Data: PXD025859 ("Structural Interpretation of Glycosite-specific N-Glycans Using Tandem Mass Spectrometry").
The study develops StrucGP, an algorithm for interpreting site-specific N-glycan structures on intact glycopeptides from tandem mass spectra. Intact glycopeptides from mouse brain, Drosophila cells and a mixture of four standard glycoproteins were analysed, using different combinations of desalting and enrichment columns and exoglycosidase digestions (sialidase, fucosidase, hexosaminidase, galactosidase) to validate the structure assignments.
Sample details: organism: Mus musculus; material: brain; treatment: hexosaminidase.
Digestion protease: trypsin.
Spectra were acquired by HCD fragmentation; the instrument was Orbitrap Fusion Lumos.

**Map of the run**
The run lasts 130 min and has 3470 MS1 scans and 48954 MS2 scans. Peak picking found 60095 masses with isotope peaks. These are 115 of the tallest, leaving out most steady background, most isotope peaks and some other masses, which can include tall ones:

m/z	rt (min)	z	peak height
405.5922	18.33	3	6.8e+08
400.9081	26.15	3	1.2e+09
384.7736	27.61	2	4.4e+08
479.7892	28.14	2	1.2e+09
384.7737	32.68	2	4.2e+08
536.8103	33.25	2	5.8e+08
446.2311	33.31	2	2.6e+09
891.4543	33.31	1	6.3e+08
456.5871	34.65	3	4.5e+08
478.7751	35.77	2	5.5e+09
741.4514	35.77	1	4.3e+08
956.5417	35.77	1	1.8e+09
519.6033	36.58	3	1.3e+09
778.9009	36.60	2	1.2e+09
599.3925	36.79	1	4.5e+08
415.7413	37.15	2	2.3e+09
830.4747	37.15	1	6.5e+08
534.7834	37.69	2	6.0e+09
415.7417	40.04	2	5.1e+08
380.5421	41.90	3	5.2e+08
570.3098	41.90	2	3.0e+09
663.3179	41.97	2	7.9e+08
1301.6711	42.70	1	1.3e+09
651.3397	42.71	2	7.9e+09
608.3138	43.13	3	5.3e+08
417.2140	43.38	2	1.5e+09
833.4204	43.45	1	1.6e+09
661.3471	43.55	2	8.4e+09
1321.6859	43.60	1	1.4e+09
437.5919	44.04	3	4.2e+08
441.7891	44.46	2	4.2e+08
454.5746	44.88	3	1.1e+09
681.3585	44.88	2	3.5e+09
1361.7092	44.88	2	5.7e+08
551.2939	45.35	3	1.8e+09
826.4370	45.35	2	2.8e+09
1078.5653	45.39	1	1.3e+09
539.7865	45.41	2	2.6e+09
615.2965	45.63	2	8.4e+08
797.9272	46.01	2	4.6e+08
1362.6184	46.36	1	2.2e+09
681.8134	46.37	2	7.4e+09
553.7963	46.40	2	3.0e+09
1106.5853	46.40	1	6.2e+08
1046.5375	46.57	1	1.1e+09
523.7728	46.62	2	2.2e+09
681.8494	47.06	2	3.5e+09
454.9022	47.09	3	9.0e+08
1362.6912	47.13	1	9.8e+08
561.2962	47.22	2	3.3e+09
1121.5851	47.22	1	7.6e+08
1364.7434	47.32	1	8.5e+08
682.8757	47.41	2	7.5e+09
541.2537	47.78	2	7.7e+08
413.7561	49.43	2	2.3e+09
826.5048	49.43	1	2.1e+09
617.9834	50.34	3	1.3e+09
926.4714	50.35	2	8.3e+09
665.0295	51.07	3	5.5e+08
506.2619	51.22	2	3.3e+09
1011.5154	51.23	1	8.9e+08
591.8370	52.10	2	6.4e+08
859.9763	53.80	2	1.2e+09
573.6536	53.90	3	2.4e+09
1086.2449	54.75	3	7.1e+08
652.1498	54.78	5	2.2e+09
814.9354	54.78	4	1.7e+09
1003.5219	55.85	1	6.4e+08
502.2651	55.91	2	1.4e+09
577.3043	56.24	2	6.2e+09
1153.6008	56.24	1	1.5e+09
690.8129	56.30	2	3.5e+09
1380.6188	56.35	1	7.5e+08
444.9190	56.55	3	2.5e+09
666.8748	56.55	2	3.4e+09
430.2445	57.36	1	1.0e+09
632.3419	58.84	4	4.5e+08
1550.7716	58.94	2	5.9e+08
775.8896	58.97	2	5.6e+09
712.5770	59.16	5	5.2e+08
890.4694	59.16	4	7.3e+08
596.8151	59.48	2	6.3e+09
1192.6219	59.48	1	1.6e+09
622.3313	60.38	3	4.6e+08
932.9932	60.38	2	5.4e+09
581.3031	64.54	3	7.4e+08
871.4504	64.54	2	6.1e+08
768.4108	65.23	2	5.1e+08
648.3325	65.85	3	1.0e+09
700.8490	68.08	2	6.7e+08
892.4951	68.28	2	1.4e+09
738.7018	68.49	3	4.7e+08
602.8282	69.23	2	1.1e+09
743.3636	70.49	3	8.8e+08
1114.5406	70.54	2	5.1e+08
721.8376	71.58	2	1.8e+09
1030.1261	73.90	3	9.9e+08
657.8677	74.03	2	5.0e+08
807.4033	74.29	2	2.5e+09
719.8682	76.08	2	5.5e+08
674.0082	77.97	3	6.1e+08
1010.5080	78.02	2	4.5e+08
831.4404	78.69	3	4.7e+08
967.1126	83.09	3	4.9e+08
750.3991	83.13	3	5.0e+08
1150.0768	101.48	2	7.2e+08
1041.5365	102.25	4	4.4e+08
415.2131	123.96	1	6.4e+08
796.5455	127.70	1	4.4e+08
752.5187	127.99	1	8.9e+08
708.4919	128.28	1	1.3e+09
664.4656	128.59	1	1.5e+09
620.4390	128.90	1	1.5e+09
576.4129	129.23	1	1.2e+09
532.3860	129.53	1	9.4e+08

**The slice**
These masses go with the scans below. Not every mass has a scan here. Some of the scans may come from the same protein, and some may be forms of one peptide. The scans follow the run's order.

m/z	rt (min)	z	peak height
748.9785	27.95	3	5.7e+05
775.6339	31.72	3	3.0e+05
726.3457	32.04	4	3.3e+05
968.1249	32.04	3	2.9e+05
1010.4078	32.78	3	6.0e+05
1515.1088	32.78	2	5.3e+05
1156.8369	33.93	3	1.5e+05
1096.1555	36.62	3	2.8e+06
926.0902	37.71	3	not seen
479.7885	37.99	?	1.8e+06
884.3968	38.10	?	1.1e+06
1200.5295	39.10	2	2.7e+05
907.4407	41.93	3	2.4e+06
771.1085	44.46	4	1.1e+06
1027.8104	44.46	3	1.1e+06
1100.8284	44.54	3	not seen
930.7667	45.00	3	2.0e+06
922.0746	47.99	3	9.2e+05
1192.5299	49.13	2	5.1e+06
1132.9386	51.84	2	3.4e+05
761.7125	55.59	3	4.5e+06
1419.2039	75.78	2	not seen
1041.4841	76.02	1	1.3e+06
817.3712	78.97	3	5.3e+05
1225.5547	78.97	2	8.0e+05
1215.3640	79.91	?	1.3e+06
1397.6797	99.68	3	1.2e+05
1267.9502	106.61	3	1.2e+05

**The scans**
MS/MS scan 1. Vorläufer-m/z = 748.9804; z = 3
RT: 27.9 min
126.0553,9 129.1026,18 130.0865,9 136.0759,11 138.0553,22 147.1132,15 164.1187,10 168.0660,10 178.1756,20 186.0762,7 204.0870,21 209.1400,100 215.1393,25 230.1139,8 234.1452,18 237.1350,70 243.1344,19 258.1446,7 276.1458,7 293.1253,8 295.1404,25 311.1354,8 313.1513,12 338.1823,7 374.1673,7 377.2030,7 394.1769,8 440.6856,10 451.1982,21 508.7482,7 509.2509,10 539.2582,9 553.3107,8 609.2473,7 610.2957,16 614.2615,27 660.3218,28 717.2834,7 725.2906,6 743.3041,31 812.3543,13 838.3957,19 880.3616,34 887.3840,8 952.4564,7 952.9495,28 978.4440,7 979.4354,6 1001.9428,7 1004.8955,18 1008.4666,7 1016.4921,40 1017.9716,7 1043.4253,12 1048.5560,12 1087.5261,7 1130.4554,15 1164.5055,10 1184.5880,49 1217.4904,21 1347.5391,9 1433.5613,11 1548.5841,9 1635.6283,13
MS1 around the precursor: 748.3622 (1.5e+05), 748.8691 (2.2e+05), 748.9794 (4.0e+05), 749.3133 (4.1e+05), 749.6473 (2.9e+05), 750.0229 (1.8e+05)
Possible identities:
* HVTSNASDSESSYHEYGC(+57.02)SK 99%
Protein: a variant or close relative of Isoform 2 of Disks large homolog 1 (Dlg1, Q811D0-2)
Fragment assignments: y(1)-18 (129.1026); y(1)-17 (130.0865); Imm-Y (136.0759); y(1) (147.1132); a(2) (209.1400); y(2) (234.1452); b(2) (237.1350); b(3) (338.1823); TSNA internal (374.1673); y(3) (394.1769); y(7)(2+) (440.6856); y(4) (451.1982); b(5) (539.2582); y(10)(2+) (609.2473); b(6) (610.2957); y(5) (614.2615); y(12)(2+) (717.2834); y(6)-18 (725.2906); y(6) (743.3041); b(8) (812.3543); y(7) (880.3616); y(18)(2+) (1004.8955); y(8) (1043.4253); y(9) (1130.4554); y(10) (1217.4904); b(13)-18 (1347.5391); y(12) (1433.5613); y(13) (1548.5841); y(14) (1635.6283)

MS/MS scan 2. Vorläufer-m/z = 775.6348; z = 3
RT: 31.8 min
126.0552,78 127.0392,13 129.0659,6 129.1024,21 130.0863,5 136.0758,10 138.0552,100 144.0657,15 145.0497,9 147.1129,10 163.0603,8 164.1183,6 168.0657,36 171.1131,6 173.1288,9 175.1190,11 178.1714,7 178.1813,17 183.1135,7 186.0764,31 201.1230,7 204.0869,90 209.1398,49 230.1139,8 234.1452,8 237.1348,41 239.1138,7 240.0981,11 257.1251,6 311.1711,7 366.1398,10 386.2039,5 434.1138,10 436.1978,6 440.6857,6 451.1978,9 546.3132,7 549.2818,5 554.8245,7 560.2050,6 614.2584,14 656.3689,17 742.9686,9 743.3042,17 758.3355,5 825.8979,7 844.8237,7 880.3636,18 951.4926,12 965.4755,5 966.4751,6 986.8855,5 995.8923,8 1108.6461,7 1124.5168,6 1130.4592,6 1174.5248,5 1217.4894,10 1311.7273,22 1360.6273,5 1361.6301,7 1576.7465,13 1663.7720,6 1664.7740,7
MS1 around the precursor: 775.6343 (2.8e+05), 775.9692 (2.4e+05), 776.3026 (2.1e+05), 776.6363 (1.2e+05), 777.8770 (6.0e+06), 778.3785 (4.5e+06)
Possible identities:
* HVTSNAS(+79.97)DSESSYHEYGC(+57.02)SK 40%
* HVTSNASDS(+79.97)ESSYHEYGC(+57.02)SK 25%
* HVTS(+79.97)NASDSESSYHEYGC(+57.02)SK 20%
* HVT(+79.97)SNASDSESSYHEYGC(+57.02)SK 10%
Too few site-determining ions to place the modification firmly.
Protein: a variant or close relative of Isoform 2 of Disks large homolog 1 (Dlg1, Q811D0-2)
Fragment assignments for the leading candidate: y(1)-18 (129.1024); y(1)-17 (130.0863); Imm-Y (136.0758); y(1) (147.1129); a(2) (209.1398); y(2) (234.1452); b(2) (237.1348); y(7)(2+) (440.6857); y(4) (451.1978); y(5) (614.2584); prec-98(3+) (742.9686); y(6) (743.3042); y(15)-98(2+) (844.8237); y(7) (880.3636); y(18)-98(2+) (995.8923); y(9) (1130.4592); y(10) (1217.4894)

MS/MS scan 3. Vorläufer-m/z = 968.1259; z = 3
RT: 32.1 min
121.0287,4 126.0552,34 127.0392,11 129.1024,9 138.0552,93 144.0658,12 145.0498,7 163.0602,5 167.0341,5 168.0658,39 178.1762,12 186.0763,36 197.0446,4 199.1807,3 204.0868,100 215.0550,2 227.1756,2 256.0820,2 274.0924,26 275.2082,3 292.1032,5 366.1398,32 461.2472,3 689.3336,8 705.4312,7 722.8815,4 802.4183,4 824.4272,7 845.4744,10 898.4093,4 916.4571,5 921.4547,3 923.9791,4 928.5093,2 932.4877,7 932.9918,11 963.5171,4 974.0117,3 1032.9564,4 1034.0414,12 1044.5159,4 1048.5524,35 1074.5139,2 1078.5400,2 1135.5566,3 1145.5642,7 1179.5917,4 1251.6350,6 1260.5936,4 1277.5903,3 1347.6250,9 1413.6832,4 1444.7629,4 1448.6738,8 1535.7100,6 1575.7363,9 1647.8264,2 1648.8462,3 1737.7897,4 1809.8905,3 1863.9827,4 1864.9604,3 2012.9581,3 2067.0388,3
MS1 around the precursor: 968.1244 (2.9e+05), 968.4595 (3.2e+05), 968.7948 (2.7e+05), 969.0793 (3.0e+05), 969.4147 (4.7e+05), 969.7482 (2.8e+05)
Possible identities:
* IISENKTDEEPGYIKK carrying about 1038 Da of N-glycan of unsettled composition 90%
Protein: Glutamate receptor ionotropic, NMDA 2B (Grin2b, Q01097)
Fragment assignments: y(1)-18 (129.1024); HexNAc fragment (138.0552); HexNAc fragment (144.0658); HexNAc-2H2O (168.0658); HexNAc-H2O (186.0763); a(2) (199.1807); HexNAc (204.0868); b(2) (227.1756); y(2) (275.2082); HexHexNAc (366.1398); y(6) (705.4312); Y0(2+) (932.4877); Y0(2+) iso1 (932.9918); y(8) (963.5171); y(9) (1078.5400); y(10) (1179.5917); Y0 (1863.9827); Y1 (2067.0388)

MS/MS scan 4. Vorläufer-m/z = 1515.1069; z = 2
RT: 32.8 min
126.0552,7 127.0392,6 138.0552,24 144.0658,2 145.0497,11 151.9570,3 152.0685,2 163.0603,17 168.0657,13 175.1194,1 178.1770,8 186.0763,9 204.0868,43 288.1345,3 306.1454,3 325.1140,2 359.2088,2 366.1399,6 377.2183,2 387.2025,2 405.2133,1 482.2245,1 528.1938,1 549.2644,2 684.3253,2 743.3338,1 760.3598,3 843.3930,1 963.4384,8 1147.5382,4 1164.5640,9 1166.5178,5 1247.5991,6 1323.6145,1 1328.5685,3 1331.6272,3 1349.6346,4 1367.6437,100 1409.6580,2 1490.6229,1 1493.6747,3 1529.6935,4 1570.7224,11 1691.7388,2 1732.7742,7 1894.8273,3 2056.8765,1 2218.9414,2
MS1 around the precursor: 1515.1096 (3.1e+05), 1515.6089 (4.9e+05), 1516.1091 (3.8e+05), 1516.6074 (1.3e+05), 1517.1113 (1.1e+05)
Possible identities:
* FGTVPN(+1864.63)GSTER 90%
Protein: Glutamate receptor ionotropic, NMDA 2B (Grin2b, Q01097) (or a close relative)
Fragment assignments: HexNAc fragment (138.0552); HexNAc fragment (144.0658); HexNAc-2H2O (168.0657); y(1) (175.1194); HexNAc-H2O (186.0763); HexNAc (204.0868); b(3)-18 (288.1345); b(3) (306.1454); HexHexNAc (366.1399); a(4) (377.2183); b(4)-18 (387.2025); b(4) (405.2133); Hex2HexNAc (528.1938); y(5) (549.2644); Y1(2+) (684.3253); b(8)-17 (743.3338); b(8) (760.3598); b(9)-18 (843.3930); Y0 (1164.5640); Y1 (1367.6437); Y2 (1570.7224); Y3 (1732.7742); Y4 (1894.8273); Y5 (2056.8765)

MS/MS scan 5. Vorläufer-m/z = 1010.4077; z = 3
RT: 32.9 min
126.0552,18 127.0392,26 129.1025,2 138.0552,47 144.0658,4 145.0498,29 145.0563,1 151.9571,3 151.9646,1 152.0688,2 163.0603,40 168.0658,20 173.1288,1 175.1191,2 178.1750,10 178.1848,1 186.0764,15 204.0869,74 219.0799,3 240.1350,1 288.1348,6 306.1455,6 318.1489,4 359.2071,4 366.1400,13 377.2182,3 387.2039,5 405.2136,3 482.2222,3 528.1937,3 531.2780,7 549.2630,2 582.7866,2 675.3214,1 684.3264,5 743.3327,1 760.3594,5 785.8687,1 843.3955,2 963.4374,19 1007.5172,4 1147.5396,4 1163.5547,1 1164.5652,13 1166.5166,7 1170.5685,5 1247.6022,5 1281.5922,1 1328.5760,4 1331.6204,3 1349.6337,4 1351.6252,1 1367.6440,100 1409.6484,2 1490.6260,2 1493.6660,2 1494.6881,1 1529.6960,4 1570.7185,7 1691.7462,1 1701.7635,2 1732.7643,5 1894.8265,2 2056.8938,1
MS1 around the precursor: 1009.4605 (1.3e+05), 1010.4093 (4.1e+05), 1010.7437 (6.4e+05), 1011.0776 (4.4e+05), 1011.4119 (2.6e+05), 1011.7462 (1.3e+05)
Possible identities:
* FGTVPN(+1864.63)GSTER 90%
Protein: Glutamate receptor ionotropic, NMDA 2B (Grin2b, Q01097) (or a close relative)
Fragment assignments: HexNAc fragment (138.0552); HexNAc fragment (144.0658); HexNAc-2H2O (168.0658); y(1) (175.1191); HexNAc-H2O (186.0764); HexNAc (204.0869); b(3)-18 (288.1348); b(3) (306.1455); HexHexNAc (366.1400); a(4) (377.2182); b(4)-18 (387.2039); b(4) (405.2136); Hex2HexNAc (528.1937); y(5) (549.2630); Y0(2+) (582.7866); Y1(2+) (684.3264); b(8)-17 (743.3327); b(8) (760.3594); Y2(2+) (785.8687); b(9)-18 (843.3955); Y0 (1164.5652); Y1 (1367.6440); Y2 (1570.7185); Y3 (1732.7643); Y4 (1894.8265); Y5 (2056.8938)

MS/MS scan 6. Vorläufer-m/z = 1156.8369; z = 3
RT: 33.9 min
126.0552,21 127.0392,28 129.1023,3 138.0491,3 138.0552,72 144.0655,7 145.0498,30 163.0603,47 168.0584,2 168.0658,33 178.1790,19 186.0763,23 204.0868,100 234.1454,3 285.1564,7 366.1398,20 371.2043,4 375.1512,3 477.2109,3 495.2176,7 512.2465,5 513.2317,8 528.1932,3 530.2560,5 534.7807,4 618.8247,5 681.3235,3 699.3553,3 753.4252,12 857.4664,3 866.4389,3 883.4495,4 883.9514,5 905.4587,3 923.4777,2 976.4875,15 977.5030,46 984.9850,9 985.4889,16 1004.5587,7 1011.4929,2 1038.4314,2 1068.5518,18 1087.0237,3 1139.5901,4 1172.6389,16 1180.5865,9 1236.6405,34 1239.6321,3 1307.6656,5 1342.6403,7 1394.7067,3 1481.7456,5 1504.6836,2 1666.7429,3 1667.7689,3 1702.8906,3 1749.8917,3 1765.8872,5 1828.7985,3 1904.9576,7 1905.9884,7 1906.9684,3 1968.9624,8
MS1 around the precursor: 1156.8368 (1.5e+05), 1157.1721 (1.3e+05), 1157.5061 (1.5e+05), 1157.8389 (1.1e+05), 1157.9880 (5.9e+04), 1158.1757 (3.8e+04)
Possible identities:
* GNLSSAPAPAM(+15.99)PTALHSK carrying about 1703 Da of N-glycan of unsettled composition 90%
Protein: Neuronal pentraxin receptor (Nptxr, Q99J85)
Fragment assignments: y(1)-18 (129.1023); HexNAc fragment (138.0552); HexNAc fragment (144.0655); HexNAc-2H2O (168.0658); HexNAc-H2O (186.0763); HexNAc (204.0868); y(2) (234.1454); b(3) (285.1564); HexHexNAc (366.1398); y(3) (371.2043); b(6)-18 (512.2465); b(6)-17 (513.2317); Hex2HexNAc (528.1932); b(6) (530.2560); y(10)(2+) (534.7807); y(12)(2+) (618.8247); b(8)-17 (681.3235); y(7) (753.4252); b(10) (866.4389); Y1(2+) (984.9850); Y1(2+) iso1 (985.4889); y(10)-64 (1004.5587); y(10) (1068.5518); y(11) (1139.5901); y(12)-64 (1172.6389); y(12) (1236.6405); y(14) (1394.7067); y(15) (1481.7456); Y0 (1765.8872); Y1 (1968.9624)

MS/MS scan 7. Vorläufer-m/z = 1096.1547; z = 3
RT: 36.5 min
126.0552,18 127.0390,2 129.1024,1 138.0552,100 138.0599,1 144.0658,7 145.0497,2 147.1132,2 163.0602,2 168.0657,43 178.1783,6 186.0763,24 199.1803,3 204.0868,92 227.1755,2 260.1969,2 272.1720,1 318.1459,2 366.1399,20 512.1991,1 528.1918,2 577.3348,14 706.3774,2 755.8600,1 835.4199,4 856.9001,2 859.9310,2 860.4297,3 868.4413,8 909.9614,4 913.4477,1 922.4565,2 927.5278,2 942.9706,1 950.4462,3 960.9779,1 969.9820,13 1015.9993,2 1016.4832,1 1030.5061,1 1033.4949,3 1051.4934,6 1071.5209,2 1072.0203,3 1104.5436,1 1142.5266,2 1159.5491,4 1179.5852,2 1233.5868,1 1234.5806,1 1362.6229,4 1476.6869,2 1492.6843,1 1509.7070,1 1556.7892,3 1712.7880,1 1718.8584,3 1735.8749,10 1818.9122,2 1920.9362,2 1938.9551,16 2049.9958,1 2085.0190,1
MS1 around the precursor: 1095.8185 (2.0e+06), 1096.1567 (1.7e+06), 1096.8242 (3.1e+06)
Possible identities:
* IISENKTDEEPGYIK plus an N-glycan near 1550 Da; its composition is open, taking the precursor as the M+1 isotope peak 90%
Protein: Glutamate receptor ionotropic, NMDA 2B (Grin2b, Q01097)
Fragment assignments: y(1)-18 (129.1024); HexNAc fragment (138.0552); HexNAc fragment (144.0658); y(1) (147.1132); HexNAc-2H2O (168.0657); HexNAc-H2O (186.0763); a(2) (199.1803); HexNAc (204.0868); b(2) (227.1755); y(2) (260.1969); PGY internal (318.1459); HexHexNAc (366.1399); HexHexNAcFuc (512.1991); Hex2HexNAc (528.1918); y(5) (577.3348); y(6) (706.3774); y(7) (835.4199); Y0(2+) (868.4413); y(8) (950.4462); Y1(2+) (969.9820); b(9) (1030.5061); y(9) (1051.4934); Y2(2+) (1071.5209); Y2(2+) iso1 (1072.0203); b(10)-17 (1142.5266); b(10) (1159.5491); y(10) (1179.5852); b(13) (1476.6869); y(13)-17 (1492.6843); y(13) (1509.7070); Y0 (1735.8749); Y1 (1938.9551); Y1+Fuc (2085.0190)

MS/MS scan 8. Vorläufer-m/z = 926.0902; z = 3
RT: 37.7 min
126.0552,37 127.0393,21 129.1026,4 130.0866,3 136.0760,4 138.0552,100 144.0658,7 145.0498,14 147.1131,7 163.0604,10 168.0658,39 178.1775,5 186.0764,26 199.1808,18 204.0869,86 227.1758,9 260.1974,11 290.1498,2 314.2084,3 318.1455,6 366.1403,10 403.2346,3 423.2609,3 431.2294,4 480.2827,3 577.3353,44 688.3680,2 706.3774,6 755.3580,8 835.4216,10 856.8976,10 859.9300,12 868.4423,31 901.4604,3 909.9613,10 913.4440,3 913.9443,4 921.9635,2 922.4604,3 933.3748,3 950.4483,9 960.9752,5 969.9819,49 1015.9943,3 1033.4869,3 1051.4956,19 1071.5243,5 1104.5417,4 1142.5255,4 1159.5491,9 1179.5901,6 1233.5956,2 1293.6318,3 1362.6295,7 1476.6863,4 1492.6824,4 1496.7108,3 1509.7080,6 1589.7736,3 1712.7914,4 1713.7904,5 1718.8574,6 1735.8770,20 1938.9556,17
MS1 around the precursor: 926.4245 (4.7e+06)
Possible identities:
* IISENKTDEEPGYIK plus an N-glycan near 1038 Da; its composition is open, taking the precursor as the M+2 isotope peak 90%
Protein: Glutamate receptor ionotropic, NMDA 2B (Grin2b, Q01097)
Fragment assignments: y(1)-18 (129.1026); y(1)-17 (130.0866); Imm-Y (136.0760); HexNAc fragment (138.0552); HexNAc fragment (144.0658); y(1) (147.1131); HexNAc-2H2O (168.0658); HexNAc-H2O (186.0764); a(2) (199.1808); HexNAc (204.0869); b(2) (227.1758); y(2) (260.1974); b(3) (314.2084); PGY internal (318.1455); HexHexNAc (366.1403); y(3) (423.2609); PGYI internal (431.2294); y(4) (480.2827); y(5) (577.3353); y(6)-18 (688.3680); y(6) (706.3774); y(13)(2+) (755.3580); y(7) (835.4216); Y0(2+) (868.4423); b(8) (901.4604); y(8) (950.4483); Y1(2+) (969.9819); y(9)-18 (1033.4869); y(9) (1051.4956); Y2(2+) (1071.5243); b(10)-17 (1142.5255); b(10) (1159.5491); y(10) (1179.5901); y(11) (1293.6318); b(13) (1476.6863); y(13)-17 (1492.6824); y(13) (1509.7080); b(14) (1589.7736); Y0 (1735.8770); Y1 (1938.9556)

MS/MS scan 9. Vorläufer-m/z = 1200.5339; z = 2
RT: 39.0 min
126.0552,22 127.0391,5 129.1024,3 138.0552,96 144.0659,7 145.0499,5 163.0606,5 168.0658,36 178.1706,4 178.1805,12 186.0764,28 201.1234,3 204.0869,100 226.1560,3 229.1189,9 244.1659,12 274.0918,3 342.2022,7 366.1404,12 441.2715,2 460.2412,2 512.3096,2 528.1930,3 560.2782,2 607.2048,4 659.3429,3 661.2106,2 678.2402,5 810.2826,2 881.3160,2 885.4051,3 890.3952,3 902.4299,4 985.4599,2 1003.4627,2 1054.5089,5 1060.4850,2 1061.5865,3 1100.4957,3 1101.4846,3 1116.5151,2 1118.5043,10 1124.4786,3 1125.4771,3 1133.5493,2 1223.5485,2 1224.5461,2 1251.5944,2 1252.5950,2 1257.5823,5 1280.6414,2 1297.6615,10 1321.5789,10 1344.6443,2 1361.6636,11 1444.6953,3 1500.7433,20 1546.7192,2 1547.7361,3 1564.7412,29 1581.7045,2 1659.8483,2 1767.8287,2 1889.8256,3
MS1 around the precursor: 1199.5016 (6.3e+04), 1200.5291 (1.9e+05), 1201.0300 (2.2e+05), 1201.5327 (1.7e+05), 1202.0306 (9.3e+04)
Possible identities:
* VELVAM(+15.99)NETDPK plus an N-glycan near 1038 Da; its composition is open 90%
Protein: Glutamate receptor ionotropic, NMDA 2B (Grin2b, Q01097)
Fragment assignments: y(1)-18 (129.1024); HexNAc fragment (138.0552); HexNAc fragment (144.0659); HexNAc-2H2O (168.0658); HexNAc-H2O (186.0764); a(2) (201.1234); HexNAc (204.0869); y(2)-18 (226.1560); b(2) (229.1189); y(2) (244.1659); b(3) (342.2022); HexHexNAc (366.1404); b(4) (441.2715); y(4) (460.2412); b(5) (512.3096); Hex2HexNAc (528.1930); b(6) (659.3429); b(8)-17 (885.4051); b(8) (902.4299); b(9)-18 (985.4599); b(10)-64 (1054.5089); b(10)-18 (1100.4957); b(10)-17 (1101.4846); y(10)-17 (1116.5151); b(10) (1118.5043); y(10) (1133.5493); Y0 (1361.6636); Y1 (1564.7412); Y2 (1767.8287)

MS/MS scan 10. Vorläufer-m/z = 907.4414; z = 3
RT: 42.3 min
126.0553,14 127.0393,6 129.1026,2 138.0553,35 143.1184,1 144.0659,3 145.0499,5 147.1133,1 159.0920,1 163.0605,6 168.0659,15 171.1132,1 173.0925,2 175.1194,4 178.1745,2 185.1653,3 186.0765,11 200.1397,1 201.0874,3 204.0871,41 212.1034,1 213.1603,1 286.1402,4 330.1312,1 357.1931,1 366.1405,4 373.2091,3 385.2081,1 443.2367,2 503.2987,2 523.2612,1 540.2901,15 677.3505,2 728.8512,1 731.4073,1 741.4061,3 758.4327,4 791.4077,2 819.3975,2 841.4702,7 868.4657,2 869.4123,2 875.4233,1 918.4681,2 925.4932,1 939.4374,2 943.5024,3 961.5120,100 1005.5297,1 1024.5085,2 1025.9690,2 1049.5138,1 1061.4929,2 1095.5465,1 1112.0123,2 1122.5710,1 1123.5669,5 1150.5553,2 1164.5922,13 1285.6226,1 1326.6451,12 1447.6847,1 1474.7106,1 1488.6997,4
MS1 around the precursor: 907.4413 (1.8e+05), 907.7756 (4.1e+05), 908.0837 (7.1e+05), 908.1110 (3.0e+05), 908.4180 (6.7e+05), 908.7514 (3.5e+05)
Possible identities:
* VLDGLTAGSSSASQQQQQQ(+0.98)QHPPGNR 15%
* VLDGLTAGSSSASQQQQQ(+0.98)QQHPPGNR 15%
* VLDGLTAGSSSASQQQQ(+0.98)QQQHPPGNR 10%
* VLDGLTAGSSSASQ(+0.98)QQQQQQHPPGNR 10%
Too few site-determining ions to place the modification firmly.
Protein: Syntaxin-binding protein 5 (Stxbp5, Q8K400), if the peptide is right
Fragment assignments for the leading candidate: y(1) (175.1194); a(2) (185.1653); b(2) (213.1603); b(4) (385.2081); y(4) (443.2367); y(5)-17 (523.2612); y(5) (540.2901); y(6) (677.3505); y(19)(2+) (1025.9690); y(20)(2+) (1061.4929); y(21)(2+) (1112.0123)

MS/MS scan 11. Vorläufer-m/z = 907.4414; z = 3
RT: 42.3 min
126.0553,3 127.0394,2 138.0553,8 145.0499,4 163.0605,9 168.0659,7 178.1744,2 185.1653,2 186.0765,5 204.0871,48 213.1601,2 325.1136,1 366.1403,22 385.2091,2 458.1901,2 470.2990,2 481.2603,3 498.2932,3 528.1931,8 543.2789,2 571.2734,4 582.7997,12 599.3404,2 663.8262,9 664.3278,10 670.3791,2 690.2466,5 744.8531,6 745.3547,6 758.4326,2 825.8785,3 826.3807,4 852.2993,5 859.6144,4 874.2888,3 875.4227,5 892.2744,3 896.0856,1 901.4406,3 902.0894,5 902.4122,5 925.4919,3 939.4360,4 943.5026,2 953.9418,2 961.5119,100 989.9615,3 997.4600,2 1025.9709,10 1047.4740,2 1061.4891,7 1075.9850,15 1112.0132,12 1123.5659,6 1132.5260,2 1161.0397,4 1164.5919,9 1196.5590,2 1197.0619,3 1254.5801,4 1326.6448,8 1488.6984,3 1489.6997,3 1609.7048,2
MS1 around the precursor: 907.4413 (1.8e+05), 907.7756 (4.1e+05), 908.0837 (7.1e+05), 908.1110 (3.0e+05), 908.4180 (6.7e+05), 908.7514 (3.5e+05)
Possible identities:
* VLDGLTAGSSSASQQQQQQQHPPGN(+0.98)R 15%
* VLDGLTAGSSSASQQQQQQ(+0.98)QHPPGNR 10%
* VLDGLTAGSSSASQQQQQQQ(+0.98)HPPGNR 10%
* VLDGLTAGSSSASQQQQQ(+0.98)QQHPPGNR 10%
Too few site-determining ions to place the modification firmly.
Protein: Syntaxin-binding protein 5 (Stxbp5, Q8K400), if the peptide is right
Fragment assignments for the leading candidate: a(2) (185.1653); b(2) (213.1601); b(4) (385.2091); a(5) (470.2990); b(5) (498.2932); b(6) (599.3404); b(7) (670.3791); prec-18(3+) (901.4406); y(17)(2+) (953.9418); y(18)(2+) (997.4600); y(19)(2+) (1025.9709); y(20)(2+) (1061.4891); y(21)(2+) (1112.0132); y(23)(2+) (1197.0619); y(24)(2+) (1254.5801)

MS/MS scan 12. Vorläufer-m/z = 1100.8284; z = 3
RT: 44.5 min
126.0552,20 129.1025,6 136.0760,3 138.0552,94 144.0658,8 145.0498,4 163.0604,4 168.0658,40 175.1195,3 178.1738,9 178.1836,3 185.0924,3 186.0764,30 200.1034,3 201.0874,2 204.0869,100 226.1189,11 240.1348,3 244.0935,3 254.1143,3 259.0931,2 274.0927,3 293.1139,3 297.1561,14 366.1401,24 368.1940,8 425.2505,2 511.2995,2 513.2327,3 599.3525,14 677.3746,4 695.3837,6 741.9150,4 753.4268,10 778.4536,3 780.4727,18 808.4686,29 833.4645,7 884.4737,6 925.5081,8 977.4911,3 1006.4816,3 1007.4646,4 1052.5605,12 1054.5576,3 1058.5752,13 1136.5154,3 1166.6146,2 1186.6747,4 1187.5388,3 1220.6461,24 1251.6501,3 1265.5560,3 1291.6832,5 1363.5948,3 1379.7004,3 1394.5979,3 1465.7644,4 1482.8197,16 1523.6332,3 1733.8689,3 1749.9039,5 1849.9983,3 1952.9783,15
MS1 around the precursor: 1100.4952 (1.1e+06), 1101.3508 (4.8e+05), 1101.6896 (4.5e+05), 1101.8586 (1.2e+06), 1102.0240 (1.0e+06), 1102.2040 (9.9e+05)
Possible identities:
* GNLSSAPAPAMPTALHSK, glycosylated (about 1550 Da of glycan, composition uncertain), taking the precursor as the M+1 isotope peak 90%
Protein: Neuronal pentraxin receptor (Nptxr, Q99J85)
Fragment assignments: y(1)-18 (129.1025); HexNAc fragment (138.0552); HexNAc fragment (144.0658); HexNAc-2H2O (168.0658); HexNAc-H2O (186.0764); HexNAc (204.0869); APA internal (240.1348); HexHexNAc (366.1401); b(6)-17 (513.2327); y(7) (753.4268); y(8) (884.4737); y(10) (1052.5605); y(12) (1220.6461); y(13) (1291.6832); b(15) (1379.7004); Y0 (1749.9039); Y1 (1952.9783)

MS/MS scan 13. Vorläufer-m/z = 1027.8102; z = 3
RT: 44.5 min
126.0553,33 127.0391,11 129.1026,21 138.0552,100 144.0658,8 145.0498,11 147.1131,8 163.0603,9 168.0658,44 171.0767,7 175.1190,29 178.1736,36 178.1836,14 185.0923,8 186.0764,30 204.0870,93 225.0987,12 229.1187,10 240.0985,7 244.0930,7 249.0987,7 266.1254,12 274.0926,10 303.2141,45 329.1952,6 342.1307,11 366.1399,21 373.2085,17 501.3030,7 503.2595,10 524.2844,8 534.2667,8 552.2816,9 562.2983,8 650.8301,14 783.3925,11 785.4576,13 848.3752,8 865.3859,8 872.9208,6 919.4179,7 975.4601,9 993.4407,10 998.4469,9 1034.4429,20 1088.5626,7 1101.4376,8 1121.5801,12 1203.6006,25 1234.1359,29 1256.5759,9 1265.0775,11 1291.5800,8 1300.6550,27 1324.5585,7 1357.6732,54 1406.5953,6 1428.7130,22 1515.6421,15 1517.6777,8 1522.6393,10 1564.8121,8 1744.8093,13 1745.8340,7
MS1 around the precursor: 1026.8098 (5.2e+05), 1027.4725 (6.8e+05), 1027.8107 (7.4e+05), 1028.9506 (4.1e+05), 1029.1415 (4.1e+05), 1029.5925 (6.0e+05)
Possible identities:
* LDVSHSDTEESVTDHAGPPSSELQGSDKR as its M+1 isotope 90%
Protein: 480-kDa ankyrinG (Ank3, W6PPR4)
Fragment assignments: y(1) (175.1190); b(2) (229.1187); HAG internal (266.1254); y(2) (303.2141); a(5) (524.2844); b(5)-18 (534.2667); b(5) (552.2816); y(5) (562.2983); y(12)(2+) (650.8301); y(15)(2+) (783.3925); y(19)-18(2+) (975.4601); y(11) (1203.6006); y(24)-17(2+) (1256.5759); y(24)(2+) (1265.0775); y(12) (1300.6550); y(13) (1357.6732); y(14) (1428.7130); b(14) (1515.6421)

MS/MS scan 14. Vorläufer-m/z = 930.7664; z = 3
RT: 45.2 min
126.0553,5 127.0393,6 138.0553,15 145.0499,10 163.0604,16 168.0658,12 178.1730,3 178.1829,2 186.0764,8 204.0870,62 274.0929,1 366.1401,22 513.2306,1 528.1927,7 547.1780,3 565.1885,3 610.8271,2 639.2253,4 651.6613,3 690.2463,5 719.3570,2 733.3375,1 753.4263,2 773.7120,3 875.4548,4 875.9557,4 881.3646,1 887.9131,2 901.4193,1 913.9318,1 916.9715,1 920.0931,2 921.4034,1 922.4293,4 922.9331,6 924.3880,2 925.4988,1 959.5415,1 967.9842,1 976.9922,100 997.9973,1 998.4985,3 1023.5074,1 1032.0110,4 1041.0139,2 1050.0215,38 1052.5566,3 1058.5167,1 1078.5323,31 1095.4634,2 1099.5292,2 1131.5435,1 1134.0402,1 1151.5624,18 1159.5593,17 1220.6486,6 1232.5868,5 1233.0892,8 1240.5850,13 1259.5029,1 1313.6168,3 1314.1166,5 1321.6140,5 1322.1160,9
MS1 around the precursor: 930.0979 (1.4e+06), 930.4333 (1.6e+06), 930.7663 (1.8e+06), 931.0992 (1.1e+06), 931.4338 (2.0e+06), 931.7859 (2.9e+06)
Possible identities: unassigned

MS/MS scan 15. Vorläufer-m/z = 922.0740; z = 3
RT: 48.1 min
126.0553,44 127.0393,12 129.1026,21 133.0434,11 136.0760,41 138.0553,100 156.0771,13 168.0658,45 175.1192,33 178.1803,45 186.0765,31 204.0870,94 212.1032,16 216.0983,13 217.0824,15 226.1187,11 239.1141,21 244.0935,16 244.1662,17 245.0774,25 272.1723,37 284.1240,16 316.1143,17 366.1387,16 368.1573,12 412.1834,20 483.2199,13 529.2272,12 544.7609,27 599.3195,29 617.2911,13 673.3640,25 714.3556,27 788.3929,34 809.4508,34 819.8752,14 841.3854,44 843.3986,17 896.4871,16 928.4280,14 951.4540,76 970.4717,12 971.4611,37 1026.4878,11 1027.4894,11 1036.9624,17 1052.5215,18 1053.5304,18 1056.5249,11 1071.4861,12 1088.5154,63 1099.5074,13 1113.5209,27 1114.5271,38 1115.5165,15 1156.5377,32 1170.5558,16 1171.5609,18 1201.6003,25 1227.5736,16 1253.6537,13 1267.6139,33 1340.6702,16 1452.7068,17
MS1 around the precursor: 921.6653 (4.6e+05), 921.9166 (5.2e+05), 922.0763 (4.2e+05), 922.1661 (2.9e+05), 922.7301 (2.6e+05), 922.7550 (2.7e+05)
Possible identities:
* DENEGENKEEDSSVIHYDNEAIAR as its M+1 isotope 75%
* DENEGEN(+0.98)KEEDSSVIHYDNEAIAR 5%
* DEN(+0.98)EGENKEEDSSVIHYDNEAIAR 5%
A deamidated peptide is hard to tell from a heavier isotope of the unmodified one.
Protein: Chromodomain helicase DNA binding protein 3 (Chd3, B1AR17)
Fragment assignments for the leading candidate: Imm-Y (136.0760); y(1) (175.1192); a(2) (217.0824); b(2) (245.0774); EGE internal (316.1143); y(9)(2+) (544.7609); y(6) (673.3640); y(7) (788.3929); y(8) (951.4540); y(9)-17 (1071.4861); y(9) (1088.5154); y(10) (1201.6003)

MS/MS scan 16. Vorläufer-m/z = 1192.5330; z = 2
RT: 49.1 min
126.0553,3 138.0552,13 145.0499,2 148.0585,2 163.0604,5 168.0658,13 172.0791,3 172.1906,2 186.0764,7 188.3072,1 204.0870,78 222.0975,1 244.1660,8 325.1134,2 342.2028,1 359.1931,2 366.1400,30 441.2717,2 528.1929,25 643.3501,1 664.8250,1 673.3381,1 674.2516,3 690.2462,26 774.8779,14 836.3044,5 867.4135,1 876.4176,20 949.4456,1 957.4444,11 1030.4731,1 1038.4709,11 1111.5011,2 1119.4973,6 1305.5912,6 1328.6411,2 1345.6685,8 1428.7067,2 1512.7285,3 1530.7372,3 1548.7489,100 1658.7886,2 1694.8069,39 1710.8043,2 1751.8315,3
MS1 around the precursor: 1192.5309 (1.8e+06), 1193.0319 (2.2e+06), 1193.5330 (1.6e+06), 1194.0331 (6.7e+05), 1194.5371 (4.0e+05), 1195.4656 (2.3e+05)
Possible identities:
* VELVAMNETDPK with an N-glycan of about 1038 Da, composition not settled 90%
Protein: Glutamate receptor ionotropic, NMDA 2B (Grin2b, Q01097)
Fragment assignments: HexNAc fragment (138.0552); HexNAc-2H2O (168.0658); HexNAc-H2O (186.0764); HexNAc (204.0870); y(2) (244.1660); b(3) (342.2028); y(3) (359.1931); HexHexNAc (366.1400); b(4) (441.2717); Hex2HexNAc (528.1929); b(6) (643.3501); Y0(2+) (673.3381); Y1(2+) (774.8779); Y2(2+) (876.4176); Y2+Fuc(2+) (949.4456); Y3(2+) (957.4444); Y4(2+) (1038.4709); Y5(2+) (1119.4973); Y0 (1345.6685); Y1 (1548.7489); Y1+Fuc (1694.8069); Y2 (1751.8315)

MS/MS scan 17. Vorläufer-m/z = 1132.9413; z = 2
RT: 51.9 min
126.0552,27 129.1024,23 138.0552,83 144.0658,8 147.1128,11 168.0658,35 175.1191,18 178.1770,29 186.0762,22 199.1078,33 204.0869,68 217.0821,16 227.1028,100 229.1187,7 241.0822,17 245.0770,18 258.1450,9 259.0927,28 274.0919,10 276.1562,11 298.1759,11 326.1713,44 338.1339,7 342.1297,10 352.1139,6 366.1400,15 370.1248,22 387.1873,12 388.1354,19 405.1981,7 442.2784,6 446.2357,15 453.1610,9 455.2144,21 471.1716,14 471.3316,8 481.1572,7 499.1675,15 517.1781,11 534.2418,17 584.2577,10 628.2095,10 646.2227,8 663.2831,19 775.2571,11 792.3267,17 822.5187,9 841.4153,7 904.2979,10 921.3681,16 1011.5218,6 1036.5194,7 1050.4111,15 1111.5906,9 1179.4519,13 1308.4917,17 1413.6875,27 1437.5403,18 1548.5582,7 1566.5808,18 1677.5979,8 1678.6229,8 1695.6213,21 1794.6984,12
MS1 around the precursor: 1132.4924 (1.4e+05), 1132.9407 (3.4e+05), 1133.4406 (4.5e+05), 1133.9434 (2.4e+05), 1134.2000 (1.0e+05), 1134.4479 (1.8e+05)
Possible identities:
* DEPEVEEEEEEEEEEEEK 99%
Protein: Solute carrier family 4 (anion exchanger), member 1, adaptor protein (Slc4a1ap, E9PX68)
Fragment assignments: y(1)-18 (129.1024); y(1) (147.1128); a(2) (217.0821); b(2) (245.0770); y(2)-18 (258.1450); y(2) (276.1562); PEV internal (326.1713); b(3) (342.1297); EEE-18 internal (370.1248); y(3)-18 (387.1873); EEE internal (388.1354); y(3) (405.1981); b(4)-18 (453.1610); EPEV internal (455.2144); b(4) (471.1716); EEEE internal (517.1781); y(4) (534.2418); PEVEE internal (584.2577); y(5) (663.2831); y(6) (792.3267); y(7) (921.3681); y(8) (1050.4111); y(9) (1179.4519); y(10) (1308.4917); y(11) (1437.5403); y(12)-18 (1548.5582); y(12) (1566.5808); y(13) (1695.6213); y(14) (1794.6984)

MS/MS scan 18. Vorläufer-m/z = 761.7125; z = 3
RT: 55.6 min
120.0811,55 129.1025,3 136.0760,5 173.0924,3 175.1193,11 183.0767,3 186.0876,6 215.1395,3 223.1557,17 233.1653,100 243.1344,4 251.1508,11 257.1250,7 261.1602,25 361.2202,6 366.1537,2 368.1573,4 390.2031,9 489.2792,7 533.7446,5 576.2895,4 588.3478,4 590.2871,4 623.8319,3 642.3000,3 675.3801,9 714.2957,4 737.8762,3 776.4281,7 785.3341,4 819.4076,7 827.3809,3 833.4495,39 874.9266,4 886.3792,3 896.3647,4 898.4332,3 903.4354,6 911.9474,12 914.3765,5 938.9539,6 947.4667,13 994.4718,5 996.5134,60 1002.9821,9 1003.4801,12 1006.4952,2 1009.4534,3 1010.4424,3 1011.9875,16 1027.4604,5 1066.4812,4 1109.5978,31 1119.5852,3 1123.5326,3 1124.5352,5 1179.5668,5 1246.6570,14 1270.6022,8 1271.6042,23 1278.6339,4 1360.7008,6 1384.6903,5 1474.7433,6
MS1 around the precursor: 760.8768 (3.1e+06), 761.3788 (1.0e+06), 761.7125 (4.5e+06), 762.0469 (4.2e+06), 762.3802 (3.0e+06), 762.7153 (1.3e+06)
Possible identities:
* FIEAGQYNNHLYGTSVQSVR 99%
Protein: Isoform 2 of Disks large homolog 1 (Dlg1, Q811D0-2) (or a close relative)
Fragment assignments: Imm-F (120.0811); Imm-Y (136.0760); y(1) (175.1193); GQ internal (186.0876); IE-28 internal (215.1395); HL-28 internal (223.1557); a(2) (233.1653); IE internal (243.1344); HL internal (251.1508); AGQ internal (257.1250); b(2) (261.1602); y(3) (361.2202); NNH internal (366.1537); b(3) (390.2031); y(4) (489.2792); y(5) (588.3478); y(11)(2+) (623.8319); y(6) (675.3801); y(13)(2+) (737.8762); y(7) (776.4281); y(14)(2+) (819.4076); y(8) (833.4495); y(15)-17(2+) (874.9266); y(16)-17(2+) (903.4354); y(16)(2+) (911.9474); y(17)-17(2+) (938.9539); y(17)(2+) (947.4667); y(9) (996.5134); y(18)-18(2+) (1002.9821); y(18)-17(2+) (1003.4801); y(18)(2+) (1011.9875); y(10) (1109.5978); y(11) (1246.6570); y(12) (1360.7008); y(13) (1474.7433)

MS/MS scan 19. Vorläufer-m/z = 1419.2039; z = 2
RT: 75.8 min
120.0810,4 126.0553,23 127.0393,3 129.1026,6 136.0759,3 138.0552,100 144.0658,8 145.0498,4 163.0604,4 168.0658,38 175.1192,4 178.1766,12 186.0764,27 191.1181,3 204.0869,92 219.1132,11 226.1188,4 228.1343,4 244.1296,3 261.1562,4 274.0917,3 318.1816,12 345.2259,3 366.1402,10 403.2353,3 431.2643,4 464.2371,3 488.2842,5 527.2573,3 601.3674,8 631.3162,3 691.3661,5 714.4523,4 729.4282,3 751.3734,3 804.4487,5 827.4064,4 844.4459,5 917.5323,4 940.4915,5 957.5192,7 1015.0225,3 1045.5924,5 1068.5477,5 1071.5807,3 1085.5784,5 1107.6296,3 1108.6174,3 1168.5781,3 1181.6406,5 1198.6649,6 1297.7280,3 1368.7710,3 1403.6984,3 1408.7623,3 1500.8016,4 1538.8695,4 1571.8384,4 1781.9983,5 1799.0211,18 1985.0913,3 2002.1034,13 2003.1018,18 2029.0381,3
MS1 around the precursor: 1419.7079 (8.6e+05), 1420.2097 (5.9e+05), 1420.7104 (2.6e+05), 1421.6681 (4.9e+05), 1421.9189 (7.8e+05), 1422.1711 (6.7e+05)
Possible identities:
* FAVLANNNLQILNINK plus an N-glycan near 1038 Da; its composition is open 90%
Protein: Neural cell adhesion molecule 2 (Ncam2, O35136)
Fragment assignments: Imm-F (120.0810); y(1)-18 (129.1026); HexNAc fragment (138.0552); HexNAc fragment (144.0658); HexNAc-2H2O (168.0658); HexNAc-H2O (186.0764); a(2) (191.1181); HexNAc (204.0869); b(2) (219.1132); NL internal (228.1343); y(2)-17 (244.1296); y(2) (261.1562); b(3) (318.1816); HexHexNAc (366.1402); b(4) (431.2643); y(4) (488.2842); y(5) (601.3674); y(6) (714.4523); b(8)-17 (827.4064); b(9)-17 (940.4915); b(9) (957.5192); b(10)-17 (1068.5477); b(10) (1085.5784); b(11)-17 (1181.6406); b(11) (1198.6649); y(11) (1297.7280); y(12) (1368.7710); b(13)-17 (1408.7623); b(14) (1538.8695); Y0 (1799.0211); Y1 (2002.1034); Y1 iso1 (2003.1018)

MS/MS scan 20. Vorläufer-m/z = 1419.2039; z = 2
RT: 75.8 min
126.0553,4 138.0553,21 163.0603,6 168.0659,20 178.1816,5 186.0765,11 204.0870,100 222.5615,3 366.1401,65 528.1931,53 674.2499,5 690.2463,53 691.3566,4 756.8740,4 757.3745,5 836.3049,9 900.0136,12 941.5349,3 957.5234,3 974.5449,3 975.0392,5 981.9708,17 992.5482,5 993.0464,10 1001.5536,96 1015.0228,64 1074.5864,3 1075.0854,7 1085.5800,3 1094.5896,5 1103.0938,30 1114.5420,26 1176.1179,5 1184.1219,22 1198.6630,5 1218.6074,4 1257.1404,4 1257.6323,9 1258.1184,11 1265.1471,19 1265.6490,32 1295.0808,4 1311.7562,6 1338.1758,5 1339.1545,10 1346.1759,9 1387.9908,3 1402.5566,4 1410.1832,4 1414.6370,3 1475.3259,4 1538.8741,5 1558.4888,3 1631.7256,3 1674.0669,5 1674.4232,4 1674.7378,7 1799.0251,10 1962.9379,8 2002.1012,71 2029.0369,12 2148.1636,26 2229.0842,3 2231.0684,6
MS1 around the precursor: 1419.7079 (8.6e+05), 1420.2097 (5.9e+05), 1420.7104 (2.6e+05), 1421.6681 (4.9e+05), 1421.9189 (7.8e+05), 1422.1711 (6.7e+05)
Possible identities:
* FAVLANNNLQILNIN(+1038.38)K 90%
Protein: Neural cell adhesion molecule 2 (Ncam2, O35136)
Fragment assignments: HexNAc fragment (138.0553); HexNAc-2H2O (168.0659); HexNAc-H2O (186.0765); HexNAc (204.0870); HexHexNAc (366.1401); Hex2HexNAc (528.1931); Y0(2+) (900.0136); b(9) (957.5234); Y1(2+) (1001.5536); Y1+Fuc(2+) (1074.5864); Y1+Fuc(2+) iso1 (1075.0854); b(10) (1085.5800); Y2(2+) (1103.0938); Y2+Fuc(2+) (1176.1179); Y3(2+) (1184.1219); b(11) (1198.6630); Y4(2+) (1265.1471); Y4(2+) iso1 (1265.6490); b(12) (1311.7562); Y5(2+) (1346.1759); b(14) (1538.8741); Y0 (1799.0251); Y1 (2002.1012); Y1+Fuc (2148.1636)

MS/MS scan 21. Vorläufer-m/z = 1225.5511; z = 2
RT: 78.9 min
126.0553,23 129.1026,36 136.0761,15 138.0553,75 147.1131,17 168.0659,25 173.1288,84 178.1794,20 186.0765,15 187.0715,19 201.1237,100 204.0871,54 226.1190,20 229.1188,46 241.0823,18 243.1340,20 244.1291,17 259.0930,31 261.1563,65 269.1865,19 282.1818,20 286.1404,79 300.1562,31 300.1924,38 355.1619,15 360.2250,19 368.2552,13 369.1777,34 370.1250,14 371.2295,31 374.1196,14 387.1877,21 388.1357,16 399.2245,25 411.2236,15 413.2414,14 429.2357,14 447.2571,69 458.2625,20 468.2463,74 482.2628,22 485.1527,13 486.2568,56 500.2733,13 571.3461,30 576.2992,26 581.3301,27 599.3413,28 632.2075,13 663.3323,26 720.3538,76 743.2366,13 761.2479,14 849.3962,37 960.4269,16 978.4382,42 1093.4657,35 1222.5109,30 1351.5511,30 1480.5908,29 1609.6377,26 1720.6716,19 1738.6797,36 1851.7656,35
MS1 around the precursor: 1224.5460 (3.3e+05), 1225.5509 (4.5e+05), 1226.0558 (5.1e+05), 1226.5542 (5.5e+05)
Possible identities:
* SIVEGIIEEEEEDEEGSESVNK 99%
Protein: Protein phosphatase methylesterase 1 (Ppme1, Q8BVQ5)
Fragment assignments: y(1)-18 (129.1026); y(1) (147.1131); a(2) (173.1288); EG internal (187.0715); b(2) (201.1237); VE internal (229.1188); EE-18 internal (241.0823); IE internal (243.1340); y(2)-17 (244.1291); EE internal (259.0930); y(2) (261.1563); b(3)-18 (282.1818); VEG internal (286.1404); EGI internal (300.1562); b(3) (300.1924); y(3) (360.2250); EEE-18 internal (370.1250); EED internal (374.1196); EEE internal (388.1357); IVEG internal (399.2245); b(4)-18 (411.2236); EGII internal (413.2414); b(4) (429.2357); y(4) (447.2571); a(5) (458.2625); b(5)-18 (468.2463); b(5) (486.2568); a(6) (571.3461); y(5) (576.2992); b(6)-18 (581.3301); b(6) (599.3413); y(6) (663.3323); y(7) (720.3538); y(8) (849.3962); y(9)-18 (960.4269); y(9) (978.4382); y(10) (1093.4657); y(11) (1222.5109); y(12) (1351.5511); y(13) (1480.5908); y(14) (1609.6377); y(15)-18 (1720.6716); y(15) (1738.6797); y(16) (1851.7656)

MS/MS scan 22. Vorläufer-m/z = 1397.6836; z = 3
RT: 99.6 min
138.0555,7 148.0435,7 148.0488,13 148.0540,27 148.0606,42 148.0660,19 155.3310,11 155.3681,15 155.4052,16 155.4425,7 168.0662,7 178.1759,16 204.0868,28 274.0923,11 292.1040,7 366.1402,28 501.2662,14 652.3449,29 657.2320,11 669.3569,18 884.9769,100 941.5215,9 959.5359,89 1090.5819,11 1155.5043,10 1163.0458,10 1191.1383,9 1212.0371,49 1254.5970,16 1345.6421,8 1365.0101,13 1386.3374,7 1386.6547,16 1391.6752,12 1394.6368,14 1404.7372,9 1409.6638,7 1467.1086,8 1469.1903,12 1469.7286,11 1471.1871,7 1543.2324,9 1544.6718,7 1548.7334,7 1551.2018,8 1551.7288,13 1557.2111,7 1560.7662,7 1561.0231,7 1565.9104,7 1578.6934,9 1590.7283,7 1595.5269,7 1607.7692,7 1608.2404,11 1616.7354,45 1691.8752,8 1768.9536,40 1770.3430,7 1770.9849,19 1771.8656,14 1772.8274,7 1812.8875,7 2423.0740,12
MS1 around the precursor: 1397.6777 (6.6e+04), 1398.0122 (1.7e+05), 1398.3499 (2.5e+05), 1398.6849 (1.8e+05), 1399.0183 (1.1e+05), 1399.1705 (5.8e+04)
Possible identities:
* SQQQKPEEEAVSSSQS(+79.97)PTATEIPGPLGSGLMPPLPFFNK 30%
* SQQQKPEEEAVS(+79.97)SSQSPTATEIPGPLGSGLMPPLPFFNK 10%
* SQQQKPEEEAVSSS(+79.97)QSPTATEIPGPLGSGLMPPLPFFNK 5%
* SQQQKPEEEAVSS(+79.97)SQSPTATEIPGPLGSGLMPPLPFFNK 5%
Too few site-determining ions to place the modification firmly.
Protein: Reticulon-1 (Rtn1, Q8K0T0), if the peptide is right
Fragment assignments for the leading candidate: y(5) (652.3449); y(17)(2+) (884.9769); y(18)(2+) (941.5215); y(8) (959.5359); y(9) (1090.5819); b(21)(2+) (1155.5043); b(22)-98(2+) (1163.0458); y(23)(2+) (1191.1383); b(22)(2+) (1212.0371); b(11) (1254.5970); prec-98(3+) (1365.0101); prec-18(3+) (1391.6752); y(13) (1404.7372); y(28)(2+) (1469.1903); b(30)(2+) (1551.2018); b(31)-17(2+) (1608.2404); b(31)(2+) (1616.7354); y(17) (1768.9536); b(34)(2+) (1770.3430); b(22) (2423.0740)

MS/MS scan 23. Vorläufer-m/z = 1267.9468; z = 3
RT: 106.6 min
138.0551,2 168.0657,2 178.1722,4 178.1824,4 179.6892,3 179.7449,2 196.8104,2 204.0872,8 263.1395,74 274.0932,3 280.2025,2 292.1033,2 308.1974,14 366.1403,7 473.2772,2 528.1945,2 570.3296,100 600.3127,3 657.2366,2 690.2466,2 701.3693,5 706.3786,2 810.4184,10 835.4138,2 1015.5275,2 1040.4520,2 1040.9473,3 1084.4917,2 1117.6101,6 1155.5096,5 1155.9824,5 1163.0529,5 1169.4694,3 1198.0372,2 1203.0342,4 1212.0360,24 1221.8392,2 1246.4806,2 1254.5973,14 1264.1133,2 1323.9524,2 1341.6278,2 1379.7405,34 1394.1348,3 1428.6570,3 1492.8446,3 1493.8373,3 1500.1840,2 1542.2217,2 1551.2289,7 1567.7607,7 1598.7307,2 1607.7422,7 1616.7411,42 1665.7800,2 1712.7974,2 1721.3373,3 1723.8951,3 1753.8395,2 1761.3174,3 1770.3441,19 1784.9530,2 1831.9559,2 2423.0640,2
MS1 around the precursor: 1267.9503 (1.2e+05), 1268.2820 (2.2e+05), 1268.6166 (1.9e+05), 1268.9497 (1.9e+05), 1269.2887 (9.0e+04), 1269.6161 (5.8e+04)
Possible identities:
* SQQQKPEEEAVSSSQS(+79.97)PTATEIPGPLGSGLMPPLPF 65%
* SQQQKPEEEAVSSS(+79.97)QSPTATEIPGPLGSGLMPPLPF 15%
Too few site-determining ions to place the modification firmly.
Protein: Reticulon-1 (Rtn1, Q8K0T0), if the peptide is right
Fragment assignments for the leading candidate: y(2) (263.1395); PPL internal (308.1974); y(4) (473.2772); y(5) (570.3296); b(5) (600.3127); y(6) (701.3693); y(10) (1015.5275); b(19)(2+) (1040.4520); b(19)(2+) iso1 (1040.9473); b(9) (1084.4917); b(22)-98(2+) (1163.0529); b(22)-18(2+) (1203.0342); b(22)(2+) (1212.0360); b(11) (1254.5973); b(12) (1341.6278); y(14) (1379.7405); b(26)(2+) (1394.1348); b(13) (1428.6570); b(30)-18(2+) (1542.2217); b(30)(2+) (1551.2289); b(31)-98(2+) (1567.7607); b(31)-18(2+) (1607.7422); b(31)(2+) (1616.7411); b(34)-98(2+) (1721.3373); b(34)-18(2+) (1761.3174); b(34)(2+) (1770.3441); b(22) (2423.0640)

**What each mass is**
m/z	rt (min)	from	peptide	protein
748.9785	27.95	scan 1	HVTSNASDSESSYHEYGC(+57.02)SK	a variant or close relative of Dlg1
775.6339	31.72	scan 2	HVTSNAS(+79.97)DSESSYHEYGC(+57.02)SK (site uncertain)	a variant or close relative of Dlg1
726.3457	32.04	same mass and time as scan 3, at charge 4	IISENKTDEEPGYIKK, glycosylated (about 1038 Da of glycan, composition uncertain)	Grin2b
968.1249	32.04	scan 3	IISENKTDEEPGYIKK plus an N-glycan near 1038 Da; its composition is open	Grin2b
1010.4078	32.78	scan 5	FGTVPN(+1864.63)GSTER	Grin2b (or a close relative)
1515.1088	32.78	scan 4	FGTVPN(+1864.63)GSTER	Grin2b (or a close relative)
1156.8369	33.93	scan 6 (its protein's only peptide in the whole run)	GNLSSAPAPAM(+15.99)PTALHSK plus an N-glycan near 1703 Da; its composition is open	Nptxr (rests on one peptide)
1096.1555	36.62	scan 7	IISENKTDEEPGYIK carrying about 1550 Da of N-glycan of unsettled composition, taking the precursor as the M+1 isotope peak	Grin2b
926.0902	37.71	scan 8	IISENKTDEEPGYIK with an N-glycan of about 1038 Da, composition not settled, taking the precursor as the M+2 isotope peak	Grin2b
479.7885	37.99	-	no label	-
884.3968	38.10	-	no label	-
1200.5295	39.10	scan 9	VELVAM(+15.99)NETDPK carrying about 1038 Da of N-glycan of unsettled composition	Grin2b
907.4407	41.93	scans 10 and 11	VLDGLTAGSSSASQQQQQQQHPPGN(+0.98)R (only a guess)	Stxbp5, if the peptide is right
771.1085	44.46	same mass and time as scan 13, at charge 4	LDVSHSDTEESVTDHAGPPSSELQGSDKR as its M+1 isotope	Ank3
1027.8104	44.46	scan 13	LDVSHSDTEESVTDHAGPPSSELQGSDKR as its M+1 isotope	Ank3
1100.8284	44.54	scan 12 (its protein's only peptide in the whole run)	GNLSSAPAPAMPTALHSK, glycosylated (about 1550 Da of glycan, composition uncertain), taking the precursor as the M+1 isotope peak	Nptxr (rests on one peptide)
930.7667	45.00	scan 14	no label	-
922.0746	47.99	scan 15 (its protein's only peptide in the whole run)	DENEGENKEEDSSVIHYDNEAIAR as its M+1 isotope (uncertain)	Chd3 (rests on one peptide)
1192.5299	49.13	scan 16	VELVAMNETDPK plus an N-glycan near 1038 Da; its composition is open	Grin2b
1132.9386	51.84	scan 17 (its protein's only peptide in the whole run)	DEPEVEEEEEEEEEEEEK	Slc4a1ap (rests on one peptide)
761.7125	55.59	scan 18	FIEAGQYNNHLYGTSVQSVR	Dlg1 (or a close relative)
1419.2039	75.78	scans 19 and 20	FAVLANNNLQILNINK with an N-glycan of about 1038 Da, composition not settled	Ncam2
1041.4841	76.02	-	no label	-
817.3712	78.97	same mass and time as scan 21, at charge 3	SIVEGIIEEEEEDEEGSESVNK	Ppme1
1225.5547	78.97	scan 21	SIVEGIIEEEEEDEEGSESVNK	Ppme1
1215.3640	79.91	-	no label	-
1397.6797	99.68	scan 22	SQQQKPEEEAVSSSQS(+79.97)PTATEIPGPLGSGLMPPLPFFNK (only a guess)	Rtn1, if the peptide is right
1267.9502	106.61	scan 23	SQQQKPEEEAVSSSQS(+79.97)PTATEIPGPLGSGLMPPLPF (uncertain)	Rtn1, if the peptide is right

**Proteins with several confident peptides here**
- Scans 1, 2 and 18: 2 peptides of Isoform 2 of Disks large homolog 1 (Dlg1, Q811D0-2) or of its close relatives.
- Scans 3, 4, 5, 7, 8, 9 and 16: 4 peptides of Glutamate receptor ionotropic, NMDA 2B (Grin2b, Q01097). These scans cover residues 68-79, 440-455 and 683-693 of its 1482 residues. 1 of the peptides could also come from a close relative.